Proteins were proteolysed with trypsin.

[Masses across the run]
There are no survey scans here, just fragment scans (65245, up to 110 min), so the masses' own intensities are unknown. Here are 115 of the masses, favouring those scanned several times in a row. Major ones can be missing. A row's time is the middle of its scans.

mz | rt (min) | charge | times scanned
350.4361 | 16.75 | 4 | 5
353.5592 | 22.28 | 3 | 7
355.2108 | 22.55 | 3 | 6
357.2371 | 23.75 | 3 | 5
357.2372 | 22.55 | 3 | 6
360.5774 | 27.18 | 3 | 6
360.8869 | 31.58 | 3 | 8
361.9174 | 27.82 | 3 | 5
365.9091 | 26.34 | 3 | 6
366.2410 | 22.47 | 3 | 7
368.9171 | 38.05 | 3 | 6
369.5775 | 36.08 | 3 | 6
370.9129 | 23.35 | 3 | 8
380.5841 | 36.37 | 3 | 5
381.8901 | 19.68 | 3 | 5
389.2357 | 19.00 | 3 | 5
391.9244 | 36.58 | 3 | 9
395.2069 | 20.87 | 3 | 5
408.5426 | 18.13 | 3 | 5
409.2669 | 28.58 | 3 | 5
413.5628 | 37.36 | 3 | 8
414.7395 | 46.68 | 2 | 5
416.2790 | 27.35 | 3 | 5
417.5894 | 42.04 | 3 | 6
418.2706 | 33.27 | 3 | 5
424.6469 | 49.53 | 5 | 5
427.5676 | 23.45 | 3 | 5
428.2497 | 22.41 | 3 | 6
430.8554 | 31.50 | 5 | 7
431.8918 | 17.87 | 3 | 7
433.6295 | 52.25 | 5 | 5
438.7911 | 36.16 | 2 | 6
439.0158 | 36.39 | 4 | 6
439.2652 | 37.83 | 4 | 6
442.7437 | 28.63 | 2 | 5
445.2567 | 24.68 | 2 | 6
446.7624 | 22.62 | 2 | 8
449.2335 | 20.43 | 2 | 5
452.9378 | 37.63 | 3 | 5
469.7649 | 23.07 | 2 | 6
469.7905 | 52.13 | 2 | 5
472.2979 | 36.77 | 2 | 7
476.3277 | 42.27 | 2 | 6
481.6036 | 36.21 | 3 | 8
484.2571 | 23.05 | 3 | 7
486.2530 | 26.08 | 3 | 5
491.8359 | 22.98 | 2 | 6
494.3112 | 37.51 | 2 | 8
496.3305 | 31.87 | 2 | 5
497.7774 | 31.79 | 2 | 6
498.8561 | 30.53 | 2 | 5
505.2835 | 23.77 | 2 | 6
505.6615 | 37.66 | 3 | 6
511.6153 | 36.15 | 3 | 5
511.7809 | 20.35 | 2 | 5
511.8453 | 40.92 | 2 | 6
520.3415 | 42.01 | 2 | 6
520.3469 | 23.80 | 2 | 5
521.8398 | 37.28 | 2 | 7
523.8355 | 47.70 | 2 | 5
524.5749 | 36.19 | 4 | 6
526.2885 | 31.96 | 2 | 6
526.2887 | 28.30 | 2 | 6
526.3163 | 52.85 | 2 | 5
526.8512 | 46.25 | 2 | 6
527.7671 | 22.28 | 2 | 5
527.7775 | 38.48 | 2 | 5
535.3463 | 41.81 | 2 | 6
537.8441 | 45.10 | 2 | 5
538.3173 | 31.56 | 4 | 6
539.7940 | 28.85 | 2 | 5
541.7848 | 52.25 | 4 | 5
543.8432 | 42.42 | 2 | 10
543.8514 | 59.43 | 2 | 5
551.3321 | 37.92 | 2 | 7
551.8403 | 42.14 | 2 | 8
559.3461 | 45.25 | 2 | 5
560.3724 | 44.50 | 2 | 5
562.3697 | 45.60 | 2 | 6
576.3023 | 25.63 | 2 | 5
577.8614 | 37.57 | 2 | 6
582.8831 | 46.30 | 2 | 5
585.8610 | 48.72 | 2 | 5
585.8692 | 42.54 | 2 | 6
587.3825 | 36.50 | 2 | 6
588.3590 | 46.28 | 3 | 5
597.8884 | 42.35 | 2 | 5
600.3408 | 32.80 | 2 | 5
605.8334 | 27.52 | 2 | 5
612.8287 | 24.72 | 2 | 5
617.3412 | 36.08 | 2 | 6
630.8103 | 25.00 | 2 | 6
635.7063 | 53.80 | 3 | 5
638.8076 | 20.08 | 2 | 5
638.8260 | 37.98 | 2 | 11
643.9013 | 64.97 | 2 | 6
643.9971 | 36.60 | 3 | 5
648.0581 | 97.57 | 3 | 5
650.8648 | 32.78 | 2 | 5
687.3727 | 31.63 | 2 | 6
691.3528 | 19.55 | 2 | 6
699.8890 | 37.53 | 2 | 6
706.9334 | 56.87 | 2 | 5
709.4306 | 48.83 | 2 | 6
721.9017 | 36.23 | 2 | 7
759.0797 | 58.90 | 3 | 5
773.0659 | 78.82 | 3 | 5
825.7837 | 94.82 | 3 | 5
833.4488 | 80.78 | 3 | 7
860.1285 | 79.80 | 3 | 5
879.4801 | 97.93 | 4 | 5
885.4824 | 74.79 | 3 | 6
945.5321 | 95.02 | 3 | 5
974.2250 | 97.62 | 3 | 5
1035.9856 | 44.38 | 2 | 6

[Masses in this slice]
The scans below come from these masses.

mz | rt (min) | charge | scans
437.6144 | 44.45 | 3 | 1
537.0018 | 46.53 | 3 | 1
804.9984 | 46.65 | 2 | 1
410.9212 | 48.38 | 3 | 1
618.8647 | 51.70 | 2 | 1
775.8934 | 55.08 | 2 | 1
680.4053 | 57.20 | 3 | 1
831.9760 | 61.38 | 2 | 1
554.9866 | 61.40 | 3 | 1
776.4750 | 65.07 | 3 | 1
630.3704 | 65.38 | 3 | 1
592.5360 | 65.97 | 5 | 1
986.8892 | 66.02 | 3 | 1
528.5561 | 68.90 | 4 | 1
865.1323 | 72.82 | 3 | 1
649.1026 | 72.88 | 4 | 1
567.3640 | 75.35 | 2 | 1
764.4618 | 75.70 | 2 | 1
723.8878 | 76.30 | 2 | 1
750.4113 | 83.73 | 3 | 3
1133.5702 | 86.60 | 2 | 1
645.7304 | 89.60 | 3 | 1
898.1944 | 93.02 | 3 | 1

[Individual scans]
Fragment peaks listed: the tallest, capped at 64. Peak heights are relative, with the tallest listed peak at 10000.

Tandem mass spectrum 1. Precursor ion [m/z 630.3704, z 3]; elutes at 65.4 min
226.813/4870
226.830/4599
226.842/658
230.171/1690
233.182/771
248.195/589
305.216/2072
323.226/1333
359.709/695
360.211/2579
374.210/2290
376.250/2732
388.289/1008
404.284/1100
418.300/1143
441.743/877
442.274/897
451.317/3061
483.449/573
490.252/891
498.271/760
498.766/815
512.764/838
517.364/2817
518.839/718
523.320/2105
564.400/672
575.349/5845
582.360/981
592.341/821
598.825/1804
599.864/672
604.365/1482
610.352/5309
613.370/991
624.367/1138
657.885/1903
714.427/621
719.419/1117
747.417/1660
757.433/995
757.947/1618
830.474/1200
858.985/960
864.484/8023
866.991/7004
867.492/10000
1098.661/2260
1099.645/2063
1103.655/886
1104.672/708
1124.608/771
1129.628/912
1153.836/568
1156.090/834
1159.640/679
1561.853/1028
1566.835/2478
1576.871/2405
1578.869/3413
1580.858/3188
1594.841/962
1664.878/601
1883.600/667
What each peak is: y5+ at 575.349, y10++ at 757.433, b1+ at 376.250, b3+ at 604.365, b4++ at 518.839, b6++ at 657.885, b7++ at 714.427, b8++ at 757.947, prec-H2O+++ at 624.367, cleaved tag at 305.216
Best match: [+304.2071]-ALDK[+304.2071]YDLSLSR (80%)

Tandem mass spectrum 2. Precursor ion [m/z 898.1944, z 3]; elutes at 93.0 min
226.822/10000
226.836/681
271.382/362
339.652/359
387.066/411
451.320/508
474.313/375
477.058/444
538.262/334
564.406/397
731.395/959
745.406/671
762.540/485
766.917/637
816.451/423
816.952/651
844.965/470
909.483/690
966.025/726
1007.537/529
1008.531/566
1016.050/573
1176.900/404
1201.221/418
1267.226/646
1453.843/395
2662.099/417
What each peak is: y1+ at 451.320, y2+ at 564.406, y4+ at 762.540, b11++ at 731.395, b12++ at 766.917, b13++ at 816.451, b14++ at 844.965, b15++ at 909.483, b16++ at 966.025, b13++ 13C at 816.952
Best match: [+304.2071]-VDTGRVDSVLDAVGELVVLK[+304.2071] (90%)

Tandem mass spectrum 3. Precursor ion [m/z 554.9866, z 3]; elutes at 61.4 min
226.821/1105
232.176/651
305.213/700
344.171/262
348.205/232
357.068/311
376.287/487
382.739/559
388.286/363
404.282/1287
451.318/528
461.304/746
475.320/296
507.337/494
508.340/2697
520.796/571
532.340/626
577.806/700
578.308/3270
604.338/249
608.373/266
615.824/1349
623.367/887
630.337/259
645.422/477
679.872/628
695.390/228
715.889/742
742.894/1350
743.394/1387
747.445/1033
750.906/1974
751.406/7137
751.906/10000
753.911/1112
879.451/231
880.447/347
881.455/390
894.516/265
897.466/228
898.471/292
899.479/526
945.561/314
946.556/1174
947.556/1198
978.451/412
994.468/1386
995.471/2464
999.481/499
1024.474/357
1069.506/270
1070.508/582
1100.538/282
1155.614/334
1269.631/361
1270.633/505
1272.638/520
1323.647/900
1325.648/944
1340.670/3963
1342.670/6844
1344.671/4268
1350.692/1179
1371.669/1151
What each peak is: y1+ at 451.318, y2+ at 508.340, y3+ at 623.367, y5+ at 899.479, y8++ at 630.337, b1+ at 404.282, b2+ at 461.304, b3+ at 608.373, b4++ at 382.739, b6++ at 520.796, b7+ at 1155.614, b7++ at 578.308, b4-NH3+ at 747.445, b5-NH3+ at 894.516, a1+ at 376.287, cleaved tag at 305.213
Best match: [+304.2071]-VGFRFEDGK[+304.2071] (99%)

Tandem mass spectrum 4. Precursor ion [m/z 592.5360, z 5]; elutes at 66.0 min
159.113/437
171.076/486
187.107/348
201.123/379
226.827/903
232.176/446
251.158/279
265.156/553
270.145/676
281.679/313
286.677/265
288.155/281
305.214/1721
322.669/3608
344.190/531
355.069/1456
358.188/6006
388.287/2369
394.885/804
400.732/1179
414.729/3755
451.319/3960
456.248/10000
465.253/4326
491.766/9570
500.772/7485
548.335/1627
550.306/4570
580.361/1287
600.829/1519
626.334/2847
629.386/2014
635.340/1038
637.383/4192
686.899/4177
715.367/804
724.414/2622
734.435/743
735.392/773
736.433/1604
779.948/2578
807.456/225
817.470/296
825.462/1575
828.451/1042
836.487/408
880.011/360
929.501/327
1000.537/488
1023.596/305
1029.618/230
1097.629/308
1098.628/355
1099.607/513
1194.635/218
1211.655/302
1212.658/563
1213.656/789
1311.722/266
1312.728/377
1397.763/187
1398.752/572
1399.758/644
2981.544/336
What each peak is: y1+ at 451.319, y2+ at 580.361, y3+ at 637.383, y4+ at 724.414, y5+ at 825.462, y6++ at 629.386, y7++ at 686.899, y8++ at 736.433, y9++ at 779.948, y10++ at 836.487, y11++ at 880.011, b2++ at 265.156, b3++ at 322.669, b4+ at 715.367, b4++ at 358.188, b5+ at 828.451, b5++ at 414.729, b6+ at 929.501, b6++ at 465.253, b7+ at 1000.537, b7++ at 500.772, b8+ at 1099.607, b8++ at 550.306, b9++ at 600.829, y2-H2O++ at 281.679, y5-H2O+ at 807.456, b6-H2O++ at 456.248, b7-H2O++ at 491.766, b10-H2O++ at 635.340, b12-H2O++ at 735.392, int. SV-CO at 159.113, int. SV at 187.107, int. VT at 201.123, int. VTS-H2O at 270.145, int. VTS at 288.155, int. DK[+304.2071] at 548.335, int. SVDK[+304.2071] at 734.435, cleaved tag at 305.214
Best match: [+304.2071]-SHDALTAVTSLSVDK[+304.2071]TSGEK[+304.2071] (99%)

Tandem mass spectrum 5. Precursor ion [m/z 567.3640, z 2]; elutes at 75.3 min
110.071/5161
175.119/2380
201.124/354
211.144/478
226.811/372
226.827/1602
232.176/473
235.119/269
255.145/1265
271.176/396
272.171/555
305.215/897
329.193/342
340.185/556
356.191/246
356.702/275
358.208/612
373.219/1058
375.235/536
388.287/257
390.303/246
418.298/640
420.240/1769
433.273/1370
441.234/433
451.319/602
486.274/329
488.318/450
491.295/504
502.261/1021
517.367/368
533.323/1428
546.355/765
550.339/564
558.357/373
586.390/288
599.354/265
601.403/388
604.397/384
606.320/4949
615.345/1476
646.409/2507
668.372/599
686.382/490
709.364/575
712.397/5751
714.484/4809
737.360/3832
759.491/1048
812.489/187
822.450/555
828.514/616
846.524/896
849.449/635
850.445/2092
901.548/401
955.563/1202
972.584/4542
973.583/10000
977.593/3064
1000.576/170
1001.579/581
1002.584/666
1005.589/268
What each peak is: y1+ at 175.119, y3+ at 375.235, y4+ at 488.318, y5+ at 601.403, y6+ at 714.484, b1+ at 420.240, b2+ at 533.323, b3+ at 646.409, b4+ at 759.491, b5+ at 846.524, y2-NH3+ at 271.176, y3-NH3+ at 358.208, b5-H2O+ at 828.514, prec-H2O++ at 558.357, cleaved tag at 305.215
Best match: [+304.2071]-DILISLR (45%); else [+304.2071]-DIILSLR (45%); else [+304.2071]-DILLSLR (5%)
I/L variants: identical fragment masses.

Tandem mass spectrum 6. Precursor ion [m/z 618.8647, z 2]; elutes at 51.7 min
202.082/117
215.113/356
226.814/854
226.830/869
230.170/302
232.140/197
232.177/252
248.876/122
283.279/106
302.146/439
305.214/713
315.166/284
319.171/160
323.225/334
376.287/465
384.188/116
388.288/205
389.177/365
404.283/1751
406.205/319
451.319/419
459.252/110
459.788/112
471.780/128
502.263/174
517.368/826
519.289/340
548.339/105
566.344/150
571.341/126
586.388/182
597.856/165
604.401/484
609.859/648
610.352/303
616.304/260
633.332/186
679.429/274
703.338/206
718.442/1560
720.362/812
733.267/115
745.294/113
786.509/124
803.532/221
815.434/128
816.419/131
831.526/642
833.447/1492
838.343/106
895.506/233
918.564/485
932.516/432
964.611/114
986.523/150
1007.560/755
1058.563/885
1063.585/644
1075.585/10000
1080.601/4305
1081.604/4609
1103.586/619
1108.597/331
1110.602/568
What each peak is: y2+ at 232.140, y3+ at 319.171, y4+ at 406.205, y5+ at 519.289, y6+ at 633.332, y7+ at 720.362, y8+ at 833.447, b1+ at 404.283, b2+ at 517.368, b3+ at 604.401, b4+ at 718.442, b5+ at 831.526, b6+ at 918.564, y2-NH3+ at 215.113, y3-NH3+ at 302.146, y4-NH3+ at 389.177, y5-NH3+ at 502.263, y6-NH3+ at 616.304, y7-NH3+ at 703.338, y8-H2O+ at 815.434, y8-NH3+ at 816.419, b3-H2O+ at 586.388, a1+ at 376.287, a5+ at 803.532, prec-H2O++ at 609.859, prec-NH3++ at 610.352, int. ISN at 315.166, cleaved tag at 305.214
Best match: [+304.2071]-VISNLSSGR (99%)

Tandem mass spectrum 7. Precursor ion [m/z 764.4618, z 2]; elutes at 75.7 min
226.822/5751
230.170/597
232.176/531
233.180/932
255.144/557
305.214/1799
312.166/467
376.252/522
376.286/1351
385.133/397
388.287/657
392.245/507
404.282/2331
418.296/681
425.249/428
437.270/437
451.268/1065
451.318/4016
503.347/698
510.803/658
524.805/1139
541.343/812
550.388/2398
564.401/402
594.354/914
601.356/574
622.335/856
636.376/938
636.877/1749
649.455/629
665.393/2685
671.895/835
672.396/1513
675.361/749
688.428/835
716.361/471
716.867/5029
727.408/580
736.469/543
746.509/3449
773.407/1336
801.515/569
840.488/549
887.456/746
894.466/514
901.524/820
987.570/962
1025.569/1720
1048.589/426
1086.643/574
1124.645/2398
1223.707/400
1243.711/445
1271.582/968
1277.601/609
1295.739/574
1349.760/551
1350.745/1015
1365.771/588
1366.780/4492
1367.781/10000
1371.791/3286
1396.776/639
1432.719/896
What each peak is: y5+ at 541.343, y7+ at 727.408, y8+ at 840.488, y10+ at 1025.569, y11+ at 1124.645, b1+ at 404.282, b2+ at 503.347, b4+ at 688.428, b5+ at 801.515, b7+ at 987.570, b8+ at 1086.643, y2-NH3+ at 255.144, y3-NH3+ at 312.166, y4-NH3+ at 425.249, a1+ at 376.286, cleaved tag at 305.214
Best match: [+304.2071]-VVGQLGQ[+0.9840]VLGPR (98%)

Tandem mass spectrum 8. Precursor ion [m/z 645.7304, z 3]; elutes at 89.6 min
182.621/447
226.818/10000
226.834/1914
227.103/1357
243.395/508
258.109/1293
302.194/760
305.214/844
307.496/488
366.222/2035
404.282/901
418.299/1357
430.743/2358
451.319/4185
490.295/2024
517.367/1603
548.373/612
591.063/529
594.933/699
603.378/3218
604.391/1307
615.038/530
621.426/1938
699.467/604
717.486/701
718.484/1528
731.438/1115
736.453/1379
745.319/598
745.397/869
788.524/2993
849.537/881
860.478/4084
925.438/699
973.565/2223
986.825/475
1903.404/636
What each peak is: y1+ at 451.319, y3+ at 621.426, y4+ at 736.453, y5+ at 849.537, b2+ at 490.295, b3+ at 603.378, b4+ at 731.438, b5+ at 860.478, b6+ at 973.565, cleaved tag at 305.214
Best match: [+304.2071]-NALQELIIDGIK[+304.2071] (99%)

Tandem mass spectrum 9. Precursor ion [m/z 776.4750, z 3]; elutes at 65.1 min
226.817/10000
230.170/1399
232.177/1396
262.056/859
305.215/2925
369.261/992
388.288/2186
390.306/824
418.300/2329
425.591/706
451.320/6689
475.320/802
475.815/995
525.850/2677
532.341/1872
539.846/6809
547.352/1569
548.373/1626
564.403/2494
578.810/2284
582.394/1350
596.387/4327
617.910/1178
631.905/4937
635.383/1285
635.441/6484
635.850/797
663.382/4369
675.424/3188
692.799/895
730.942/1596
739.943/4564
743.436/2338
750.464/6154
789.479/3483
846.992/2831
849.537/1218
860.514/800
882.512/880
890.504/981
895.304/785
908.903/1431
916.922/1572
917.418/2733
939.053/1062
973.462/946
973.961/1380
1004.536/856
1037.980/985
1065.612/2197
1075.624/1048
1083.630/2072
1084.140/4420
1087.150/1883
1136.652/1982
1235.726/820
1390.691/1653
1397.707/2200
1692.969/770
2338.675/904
What each peak is: y1+ at 451.320, y2+ at 564.403, y3+ at 635.441, y4+ at 750.464, b1+ at 418.300, b9++ at 789.479, b10+ at 1692.969, b10++ at 846.992, b11++ at 882.512, b12++ at 939.053, a1+ at 390.306, cleaved tag at 305.215
Best match: [+304.2071]-LK[+304.2071]VSNGQLEDALK[+304.2071] (80%)

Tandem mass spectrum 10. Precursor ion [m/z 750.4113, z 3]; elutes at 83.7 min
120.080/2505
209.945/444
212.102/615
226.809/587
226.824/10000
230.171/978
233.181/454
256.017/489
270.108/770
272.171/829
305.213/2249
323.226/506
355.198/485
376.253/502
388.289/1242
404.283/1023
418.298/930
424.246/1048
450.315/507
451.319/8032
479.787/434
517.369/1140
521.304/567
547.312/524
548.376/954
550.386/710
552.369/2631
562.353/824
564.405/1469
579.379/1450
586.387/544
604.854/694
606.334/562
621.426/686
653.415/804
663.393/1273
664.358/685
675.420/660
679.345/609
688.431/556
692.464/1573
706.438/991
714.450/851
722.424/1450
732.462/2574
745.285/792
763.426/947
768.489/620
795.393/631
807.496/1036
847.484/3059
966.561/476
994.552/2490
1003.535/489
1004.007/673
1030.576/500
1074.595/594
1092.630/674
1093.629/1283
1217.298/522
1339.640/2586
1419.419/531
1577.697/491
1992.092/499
What each peak is: y1+ at 451.319, y2+ at 579.379, y3+ at 692.464, y4+ at 807.496, b1+ at 418.298, b2+ at 517.369, b5+ at 847.484, b6+ at 994.552, b7+ at 1093.629, y2-NH3+ at 562.353, b3-H2O+ at 586.387, a6+ at 966.561, immonium F at 120.080, cleaved tag at 305.213
Best match: [+304.2071]-LVSNEFVAMM[+15.9949]DLQK[+304.2071] (50%); else [+304.2071]-LVSNEFVAM[+15.9949]MDLQK[+304.2071] (50%)
The site of the modification is ambiguous.

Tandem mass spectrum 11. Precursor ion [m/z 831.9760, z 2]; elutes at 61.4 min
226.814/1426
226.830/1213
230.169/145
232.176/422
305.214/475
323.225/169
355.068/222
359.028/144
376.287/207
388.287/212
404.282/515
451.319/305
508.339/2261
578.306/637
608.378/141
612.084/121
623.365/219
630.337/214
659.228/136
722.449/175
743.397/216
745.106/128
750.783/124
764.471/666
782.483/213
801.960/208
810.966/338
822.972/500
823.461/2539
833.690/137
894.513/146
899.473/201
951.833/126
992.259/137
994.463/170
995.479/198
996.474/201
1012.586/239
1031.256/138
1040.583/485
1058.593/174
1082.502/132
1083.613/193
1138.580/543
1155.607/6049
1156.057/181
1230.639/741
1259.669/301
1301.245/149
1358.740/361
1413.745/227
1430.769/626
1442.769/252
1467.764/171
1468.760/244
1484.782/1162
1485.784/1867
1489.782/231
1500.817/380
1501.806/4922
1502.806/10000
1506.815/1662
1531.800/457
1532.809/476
The same neutral mass as scan 3, in a different charge state and at about the same time. Shared peaks include that scan's b1+, b7+, b7++, y1+, y2+, y3+, y5+ and y8++.
What each peak is: y1+ at 451.319, y2+ at 508.339, y3+ at 623.365, y5+ at 899.473, y8+ at 1259.669, y8++ at 630.337, b1+ at 404.282, b4+ at 764.471, b6+ at 1040.583, b7+ at 1155.607, b7++ at 578.306, b5-NH3+ at 894.513, b7-NH3+ at 1138.580, a1+ at 376.287, a6+ at 1012.586, prec-H2O++ at 822.972, prec-NH3++ at 823.461, cleaved tag at 305.214
Best match: [+304.2071]-VGFRFEDGK[+304.2071] (99%)

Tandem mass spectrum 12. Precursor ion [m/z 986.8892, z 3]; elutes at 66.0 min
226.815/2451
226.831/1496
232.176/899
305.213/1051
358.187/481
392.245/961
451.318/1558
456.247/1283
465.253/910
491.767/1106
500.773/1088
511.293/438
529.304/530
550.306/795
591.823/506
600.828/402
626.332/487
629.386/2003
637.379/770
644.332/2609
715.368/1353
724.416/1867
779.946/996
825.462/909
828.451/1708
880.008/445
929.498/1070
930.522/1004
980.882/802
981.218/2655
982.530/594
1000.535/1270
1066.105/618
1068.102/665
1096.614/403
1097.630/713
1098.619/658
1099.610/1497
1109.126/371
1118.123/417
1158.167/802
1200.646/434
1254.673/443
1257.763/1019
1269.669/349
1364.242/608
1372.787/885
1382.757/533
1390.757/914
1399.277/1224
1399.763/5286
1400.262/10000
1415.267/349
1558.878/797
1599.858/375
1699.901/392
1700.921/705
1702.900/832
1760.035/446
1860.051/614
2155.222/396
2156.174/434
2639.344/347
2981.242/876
The same neutral mass as scan 4, at another charge and at about the same time. Recurring here: scan 4's b9++, y1+, y3+, y4+, y5+, y6++, y9++ and y11++.
What each peak is: y1+ at 451.318, y3+ at 637.379, y4+ at 724.416, y5+ at 825.462, y6+ at 1257.763, y6++ at 629.386, y7+ at 1372.787, y9+ at 1558.878, y9++ at 779.946, y11++ at 880.008, y12+ at 1860.051, y12++ at 930.522, y15++ at 1066.105, y17++ at 1158.167, b1+ at 392.245, b2+ at 529.304, b3+ at 644.332, b4+ at 715.368, b4++ at 358.187, b5+ at 828.451, b6+ at 929.498, b6++ at 465.253, b7+ at 1000.535, b7++ at 500.773, b8+ at 1099.610, b8++ at 550.306, b9+ at 1200.646, b9++ at 600.828, b16++ at 1118.123, b19++ at 1254.673, b2-H2O+ at 511.293, b6-H2O++ at 456.247, b7-H2O+ at 982.530, b7-H2O++ at 491.767, b9-H2O++ at 591.823, b10-H2O+ at 1269.669, b11-H2O+ at 1382.757, b16-H2O++ at 1109.126, prec-H2O+++ at 980.882, prec-NH3+++ at 981.218, cleaved tag at 305.213
Best match: [+304.2071]-SHDALTAVTSLSVDK[+304.2071]TSGEK[+304.2071] (99%)

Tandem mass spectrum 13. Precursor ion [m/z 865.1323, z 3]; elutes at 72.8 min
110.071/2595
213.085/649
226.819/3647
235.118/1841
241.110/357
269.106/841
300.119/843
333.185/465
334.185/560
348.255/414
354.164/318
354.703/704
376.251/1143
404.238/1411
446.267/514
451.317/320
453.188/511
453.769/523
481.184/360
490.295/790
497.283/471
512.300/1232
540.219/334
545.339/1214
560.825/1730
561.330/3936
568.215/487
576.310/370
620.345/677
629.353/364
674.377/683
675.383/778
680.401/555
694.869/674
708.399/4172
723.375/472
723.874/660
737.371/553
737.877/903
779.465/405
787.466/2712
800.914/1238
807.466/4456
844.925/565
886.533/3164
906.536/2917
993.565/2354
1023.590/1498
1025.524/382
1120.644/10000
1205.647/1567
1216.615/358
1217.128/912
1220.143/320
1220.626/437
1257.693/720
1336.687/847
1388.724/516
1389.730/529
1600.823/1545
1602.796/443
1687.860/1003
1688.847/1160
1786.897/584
What each peak is: y3+ at 333.185, y4+ at 446.267, y5+ at 545.339, y6+ at 674.377, y7+ at 787.466, y8+ at 886.533, y9+ at 1023.590, y9++ at 512.300, y10+ at 1120.644, y10++ at 560.825, y11+ at 1257.693, y11++ at 629.353, y12++ at 694.869, y14+ at 1600.823, y14++ at 800.914, y15+ at 1687.860, b1+ at 376.251, b2+ at 490.295, b3+ at 561.330, b4+ at 708.399, b5+ at 807.466, b6+ at 906.536, b7+ at 993.565, b9+ at 1205.647, b10+ at 1336.687, b11++ at 737.371, y11-H2O++ at 620.345, a1+ at 348.255, a4+ at 680.401, int. PD at 213.085, int. HP at 235.118, int. MH-CO at 241.110, int. MH at 269.106, int. SPD at 300.119, int. PHV at 334.185, int. PDMH at 481.184, int. PHVIE at 576.310, int. PHVIEV at 675.383, immonium H at 110.071, b11++ 13C at 737.877
Best match: [+304.2071]-ANAFVVSPDMHPHVIEVIGTR (99%)

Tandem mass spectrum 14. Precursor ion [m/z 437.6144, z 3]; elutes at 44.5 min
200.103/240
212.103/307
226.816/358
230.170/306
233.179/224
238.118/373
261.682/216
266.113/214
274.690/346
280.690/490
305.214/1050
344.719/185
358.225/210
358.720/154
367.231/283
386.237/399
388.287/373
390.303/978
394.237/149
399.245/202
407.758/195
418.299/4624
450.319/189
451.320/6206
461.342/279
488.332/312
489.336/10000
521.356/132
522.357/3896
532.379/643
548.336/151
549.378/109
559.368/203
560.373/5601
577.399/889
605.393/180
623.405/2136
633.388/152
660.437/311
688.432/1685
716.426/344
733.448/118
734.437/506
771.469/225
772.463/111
What each peak is: y1+ at 451.320, y2+ at 522.357, y2++ at 261.682, y3+ at 623.405, b1+ at 418.299, b2+ at 489.336, b3+ at 560.373, b4+ at 688.432, y3-H2O+ at 605.393, y4-H2O+ at 733.448, y4-NH3+ at 734.437, y4-H2O++ at 367.231, b5-H2O+ at 771.469, a1+ at 390.303, a2+ at 461.342, a3+ at 532.379, a4+ at 660.437, int. AQ at 200.103, cleaved tag at 305.214
Best match: [+304.2071]-IAAQTAK[+304.2071] (99%)

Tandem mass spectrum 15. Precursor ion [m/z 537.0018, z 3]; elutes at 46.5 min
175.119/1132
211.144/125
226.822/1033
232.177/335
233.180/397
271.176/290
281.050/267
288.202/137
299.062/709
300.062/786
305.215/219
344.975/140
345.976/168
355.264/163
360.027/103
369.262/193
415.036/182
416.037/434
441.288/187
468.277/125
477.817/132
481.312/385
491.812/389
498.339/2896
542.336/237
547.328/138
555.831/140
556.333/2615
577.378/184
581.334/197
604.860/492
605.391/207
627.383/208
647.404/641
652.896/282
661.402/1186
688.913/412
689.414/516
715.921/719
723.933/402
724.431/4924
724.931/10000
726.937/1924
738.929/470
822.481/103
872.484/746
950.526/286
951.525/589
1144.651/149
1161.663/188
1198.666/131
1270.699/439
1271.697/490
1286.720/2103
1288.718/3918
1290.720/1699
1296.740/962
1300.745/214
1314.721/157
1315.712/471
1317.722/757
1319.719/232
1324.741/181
What each peak is: y1+ at 175.119, y2+ at 288.202, y4+ at 498.339, y5+ at 627.383, y8+ at 872.484, b1++ at 369.262, b3++ at 441.288, b4++ at 491.812, b5++ at 556.333, b6++ at 604.860, b7++ at 661.402, y2-NH3+ at 271.176, y4-NH3+ at 481.312, b5-H2O++ at 547.328, cleaved tag at 305.215
Best match: [+304.2071]-K[+304.2071]SGTEPLIR (99%)

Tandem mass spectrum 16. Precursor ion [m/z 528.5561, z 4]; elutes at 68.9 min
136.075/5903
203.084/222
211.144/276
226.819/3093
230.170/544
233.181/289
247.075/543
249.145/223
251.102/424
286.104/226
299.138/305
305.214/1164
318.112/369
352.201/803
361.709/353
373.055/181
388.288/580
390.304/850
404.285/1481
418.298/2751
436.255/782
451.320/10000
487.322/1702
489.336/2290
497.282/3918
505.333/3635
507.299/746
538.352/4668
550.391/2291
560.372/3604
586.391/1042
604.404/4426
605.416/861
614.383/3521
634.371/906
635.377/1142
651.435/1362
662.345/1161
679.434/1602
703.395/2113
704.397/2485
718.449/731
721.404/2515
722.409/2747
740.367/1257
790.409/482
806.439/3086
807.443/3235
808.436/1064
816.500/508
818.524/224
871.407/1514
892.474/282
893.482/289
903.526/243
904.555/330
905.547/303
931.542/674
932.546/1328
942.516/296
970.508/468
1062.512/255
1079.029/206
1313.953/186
What each peak is: y1+ at 451.320, y2+ at 550.391, y3+ at 679.434, y4+ at 816.500, y5+ at 903.526, y9++ at 662.345, b1+ at 404.285, b2+ at 505.333, b3+ at 604.404, b2-H2O+ at 487.322, b3-H2O+ at 586.391, cleaved tag at 305.214
Best match: [+304.2071]-VTVIATGFDSHEVK[+304.2071] (99%)

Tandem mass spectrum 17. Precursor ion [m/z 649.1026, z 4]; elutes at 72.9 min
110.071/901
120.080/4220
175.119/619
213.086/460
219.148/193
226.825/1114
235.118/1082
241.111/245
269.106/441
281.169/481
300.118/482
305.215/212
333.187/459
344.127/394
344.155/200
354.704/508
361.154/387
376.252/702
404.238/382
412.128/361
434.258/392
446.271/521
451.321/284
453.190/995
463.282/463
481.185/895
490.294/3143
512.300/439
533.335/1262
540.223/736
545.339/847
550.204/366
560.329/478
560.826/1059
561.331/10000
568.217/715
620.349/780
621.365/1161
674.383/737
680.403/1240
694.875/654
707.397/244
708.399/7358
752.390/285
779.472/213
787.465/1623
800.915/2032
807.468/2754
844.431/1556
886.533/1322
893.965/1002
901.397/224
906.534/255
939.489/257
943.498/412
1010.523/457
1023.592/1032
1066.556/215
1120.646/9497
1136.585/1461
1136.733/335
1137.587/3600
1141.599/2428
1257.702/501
Same neutral mass as scan 13, in a different charge state and at about the same time. Recurring here: scan 13's y8+, y9+, y9++, y10+, y10++, y11+, y12++ and y14++.
What each peak is: y1+ at 175.119, y3+ at 333.187, y4+ at 446.271, y5+ at 545.339, y6+ at 674.383, y7+ at 787.465, y8+ at 886.533, y9+ at 1023.592, y9++ at 512.300, y10+ at 1120.646, y10++ at 560.826, y11+ at 1257.702, y12++ at 694.875, y13++ at 752.390, y14++ at 800.915, y15++ at 844.431, y16++ at 893.965, y17++ at 943.498, b1+ at 376.252, b2+ at 490.294, b3+ at 561.331, b4+ at 708.399, b5+ at 807.468, b6+ at 906.534, y11-H2O++ at 620.349, a3+ at 533.335, a4+ at 680.403, a5+ at 779.472, int. PD at 213.086, int. HP at 235.118, int. MH-CO at 241.111, int. MH at 269.106, int. SPD at 300.118, int. PDM at 344.127, int. PDMH at 481.185, immonium H at 110.071, immonium F at 120.080, cleaved tag at 305.215
Best match: [+304.2071]-ANAFVVSPDMHPHVIEVIGTR (99%)

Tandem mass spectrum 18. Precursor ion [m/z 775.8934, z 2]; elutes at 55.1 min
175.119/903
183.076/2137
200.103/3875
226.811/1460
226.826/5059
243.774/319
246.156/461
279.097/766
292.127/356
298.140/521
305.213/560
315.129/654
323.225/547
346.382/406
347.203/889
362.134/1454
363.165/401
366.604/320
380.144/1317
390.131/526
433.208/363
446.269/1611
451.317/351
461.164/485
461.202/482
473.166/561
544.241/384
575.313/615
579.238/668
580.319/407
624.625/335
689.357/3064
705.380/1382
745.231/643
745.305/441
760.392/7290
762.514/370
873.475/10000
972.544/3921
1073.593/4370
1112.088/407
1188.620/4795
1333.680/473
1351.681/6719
What each peak is: y1+ at 175.119, y2+ at 246.156, y3+ at 347.203, y4+ at 446.269, y5+ at 575.313, y6+ at 689.357, y7+ at 760.392, y8+ at 873.475, y9+ at 972.544, y10+ at 1073.593, y11+ at 1188.620, y12+ at 1351.681, b2+ at 200.103, b3+ at 363.165, b5+ at 579.238, y12-H2O+ at 1333.680, b2-NH3+ at 183.076, b4-NH3+ at 461.164, int. YD at 279.097, int. QY at 292.127, int. ANE at 315.129, int. YDT-H2O at 362.134, int. YDT at 380.144
Best match: AQYDTVLANEVTAR (99%)

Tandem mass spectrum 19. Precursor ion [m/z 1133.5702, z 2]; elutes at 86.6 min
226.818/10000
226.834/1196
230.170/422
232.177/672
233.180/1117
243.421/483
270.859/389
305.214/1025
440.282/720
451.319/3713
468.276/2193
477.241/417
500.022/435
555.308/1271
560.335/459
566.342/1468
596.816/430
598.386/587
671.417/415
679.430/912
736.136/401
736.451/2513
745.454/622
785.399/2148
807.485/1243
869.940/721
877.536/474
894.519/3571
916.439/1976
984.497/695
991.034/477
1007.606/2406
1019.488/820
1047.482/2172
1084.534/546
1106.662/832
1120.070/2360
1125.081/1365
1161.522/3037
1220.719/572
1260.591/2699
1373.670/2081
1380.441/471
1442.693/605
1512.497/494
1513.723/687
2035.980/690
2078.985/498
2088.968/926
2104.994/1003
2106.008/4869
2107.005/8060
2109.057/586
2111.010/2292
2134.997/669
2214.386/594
What each peak is: none made
Best match: no confident match
Seems to contain ions of: [+304.2071]-YSTEMMNVISAGLDK[+304.2071] (2+, m/z 1134.10): y1+ at 451.319, b2+ at 555.308, y3+ at 679.430, y4+ at 736.451, b4+ at 785.399, y5+ at 807.485, y6+ at 894.519, b5+ at 916.439, y7+ at 1007.606, b6+ at 1047.482, b7+ at 1161.522, y9+ at 1220.719, b8+ at 1260.591, b9+ at 1373.670

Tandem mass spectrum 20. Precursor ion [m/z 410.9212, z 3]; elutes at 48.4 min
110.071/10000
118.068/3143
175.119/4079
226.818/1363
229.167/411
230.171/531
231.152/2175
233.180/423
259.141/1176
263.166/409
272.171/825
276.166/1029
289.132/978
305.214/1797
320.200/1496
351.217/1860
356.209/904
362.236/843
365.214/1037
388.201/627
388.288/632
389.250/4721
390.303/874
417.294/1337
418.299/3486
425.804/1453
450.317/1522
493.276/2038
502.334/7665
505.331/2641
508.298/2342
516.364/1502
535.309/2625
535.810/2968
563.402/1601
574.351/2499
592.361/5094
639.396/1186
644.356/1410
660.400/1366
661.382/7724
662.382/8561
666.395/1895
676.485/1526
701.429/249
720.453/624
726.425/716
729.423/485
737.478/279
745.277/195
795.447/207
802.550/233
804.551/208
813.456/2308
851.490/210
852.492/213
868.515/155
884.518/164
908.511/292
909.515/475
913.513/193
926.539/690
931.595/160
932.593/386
What each peak is: y1+ at 175.119, y2+ at 276.166, y3+ at 389.250, y4+ at 502.334, y5+ at 639.396, y5++ at 320.200, y6+ at 726.425, y7+ at 813.456, b1+ at 418.299, b2+ at 505.331, b3+ at 592.361, b4+ at 729.423, b4++ at 365.214, y2-NH3+ at 259.141, y7-H2O+ at 795.447, b3-H2O+ at 574.351, b4-H2O++ at 356.209, a1+ at 390.303, a4+ at 701.429, immonium H at 110.071, cleaved tag at 305.214
Best match: [+304.2071]-LSSHLITR (99%)

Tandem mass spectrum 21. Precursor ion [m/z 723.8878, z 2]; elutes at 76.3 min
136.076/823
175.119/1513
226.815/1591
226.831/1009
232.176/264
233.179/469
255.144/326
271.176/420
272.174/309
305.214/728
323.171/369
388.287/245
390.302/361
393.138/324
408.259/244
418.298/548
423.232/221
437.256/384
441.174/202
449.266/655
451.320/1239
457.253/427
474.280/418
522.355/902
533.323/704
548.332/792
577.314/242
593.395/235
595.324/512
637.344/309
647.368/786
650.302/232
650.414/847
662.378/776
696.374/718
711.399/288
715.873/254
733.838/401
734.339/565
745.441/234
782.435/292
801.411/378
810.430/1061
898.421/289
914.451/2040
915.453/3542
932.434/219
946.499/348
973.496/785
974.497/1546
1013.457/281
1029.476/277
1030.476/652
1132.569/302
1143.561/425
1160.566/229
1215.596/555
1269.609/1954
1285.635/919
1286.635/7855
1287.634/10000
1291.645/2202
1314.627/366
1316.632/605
What each peak is: y1+ at 175.119, y3+ at 474.280, y4+ at 637.344, y6+ at 914.451, y7+ at 1029.476, b1+ at 418.298, b2+ at 533.323, b3+ at 647.368, b4+ at 810.430, b5+ at 973.496, y2-NH3+ at 271.176, y3-NH3+ at 457.253, a1+ at 390.302, a4+ at 782.435, immonium Y at 136.076, cleaved tag at 305.214
Best match: [+304.2071]-IDNYYWLR (99%)

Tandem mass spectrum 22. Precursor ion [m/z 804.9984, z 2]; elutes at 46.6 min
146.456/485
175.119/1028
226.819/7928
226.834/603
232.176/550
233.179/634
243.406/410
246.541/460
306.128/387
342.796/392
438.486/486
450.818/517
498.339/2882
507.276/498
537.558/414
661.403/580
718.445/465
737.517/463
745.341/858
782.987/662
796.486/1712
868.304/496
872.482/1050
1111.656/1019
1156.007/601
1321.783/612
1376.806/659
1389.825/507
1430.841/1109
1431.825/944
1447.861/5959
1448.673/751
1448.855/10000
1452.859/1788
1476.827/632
Same neutral mass as scan 15, in a different charge state and at about the same time. Recurring here: that scan's b7++, y1+, y4+ and y8+.
What each peak is: y1+ at 175.119, y4+ at 498.339, y8+ at 872.482, b1+ at 737.517, b5+ at 1111.656, b7+ at 1321.783, b7++ at 661.403, prec-NH3++ at 796.486
Best match: [+304.2071]-K[+304.2071]SGTEPLIR (95%)

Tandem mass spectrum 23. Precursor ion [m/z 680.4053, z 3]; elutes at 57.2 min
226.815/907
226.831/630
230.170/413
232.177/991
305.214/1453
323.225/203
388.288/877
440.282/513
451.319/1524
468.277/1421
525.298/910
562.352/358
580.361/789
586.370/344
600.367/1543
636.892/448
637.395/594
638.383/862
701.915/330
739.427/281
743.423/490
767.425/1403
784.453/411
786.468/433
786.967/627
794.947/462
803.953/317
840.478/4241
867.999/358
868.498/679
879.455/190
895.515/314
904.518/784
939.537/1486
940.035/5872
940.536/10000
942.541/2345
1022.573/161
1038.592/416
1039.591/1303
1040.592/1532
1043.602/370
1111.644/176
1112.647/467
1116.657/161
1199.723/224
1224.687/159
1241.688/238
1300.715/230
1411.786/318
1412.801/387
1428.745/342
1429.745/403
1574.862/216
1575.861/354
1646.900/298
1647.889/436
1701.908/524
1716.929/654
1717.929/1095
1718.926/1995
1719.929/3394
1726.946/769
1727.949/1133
What each peak is: y1+ at 451.319, y2+ at 580.361, y3+ at 743.423, y4+ at 840.478, y5++ at 636.892, y8++ at 786.468, b1+ at 468.277, b2+ at 525.298, b3+ at 638.383, b4+ at 767.425, b5+ at 1199.723, b5++ at 600.367, b8++ at 794.947, y2-H2O+ at 562.352, a1+ at 440.282, a4+ at 739.427, cleaved tag at 305.214, y5++ 13C at 637.395, y8++ 13C at 786.967
Best match: [+304.2071]-YGIEK[+304.2071]PYEK[+304.2071] (99%)

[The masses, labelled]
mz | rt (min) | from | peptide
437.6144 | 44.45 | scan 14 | [+304.2071]-IAAQTAK[+304.2071]
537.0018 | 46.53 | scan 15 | [+304.2071]-K[+304.2071]SGTEPLIR
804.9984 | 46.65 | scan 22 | [+304.2071]-K[+304.2071]SGTEPLIR
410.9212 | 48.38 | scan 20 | [+304.2071]-LSSHLITR
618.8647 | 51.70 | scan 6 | [+304.2071]-VISNLSSGR
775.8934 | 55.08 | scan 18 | AQYDTVLANEVTAR
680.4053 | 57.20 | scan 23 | [+304.2071]-YGIEK[+304.2071]PYEK[+304.2071]
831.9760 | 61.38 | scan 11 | [+304.2071]-VGFRFEDGK[+304.2071]
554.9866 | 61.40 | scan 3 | [+304.2071]-VGFRFEDGK[+304.2071]
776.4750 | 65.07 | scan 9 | [+304.2071]-LK[+304.2071]VSNGQLEDALK[+304.2071] (uncertain)
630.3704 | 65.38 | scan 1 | [+304.2071]-ALDK[+304.2071]YDLSLSR (uncertain)
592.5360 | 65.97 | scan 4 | [+304.2071]-SHDALTAVTSLSVDK[+304.2071]TSGEK[+304.2071]
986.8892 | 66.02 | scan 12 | [+304.2071]-SHDALTAVTSLSVDK[+304.2071]TSGEK[+304.2071]
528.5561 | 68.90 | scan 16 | [+304.2071]-VTVIATGFDSHEVK[+304.2071]
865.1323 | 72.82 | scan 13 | [+304.2071]-ANAFVVSPDMHPHVIEVIGTR
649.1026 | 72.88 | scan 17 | [+304.2071]-ANAFVVSPDMHPHVIEVIGTR
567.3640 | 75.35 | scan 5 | [+304.2071]-DILISLR (I or L uncertain)
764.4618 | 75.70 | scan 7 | [+304.2071]-VVGQLGQ[+0.9840]VLGPR
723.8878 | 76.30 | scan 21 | [+304.2071]-IDNYYWLR
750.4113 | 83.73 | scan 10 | [+304.2071]-LVSNEFVAMM[+15.9949]DLQK[+304.2071] (site uncertain)
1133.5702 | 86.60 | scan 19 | unlabelled
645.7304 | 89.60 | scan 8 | [+304.2071]-NALQELIIDGIK[+304.2071]
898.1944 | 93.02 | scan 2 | [+304.2071]-VDTGRVDSVLDAVGELVVLK[+304.2071]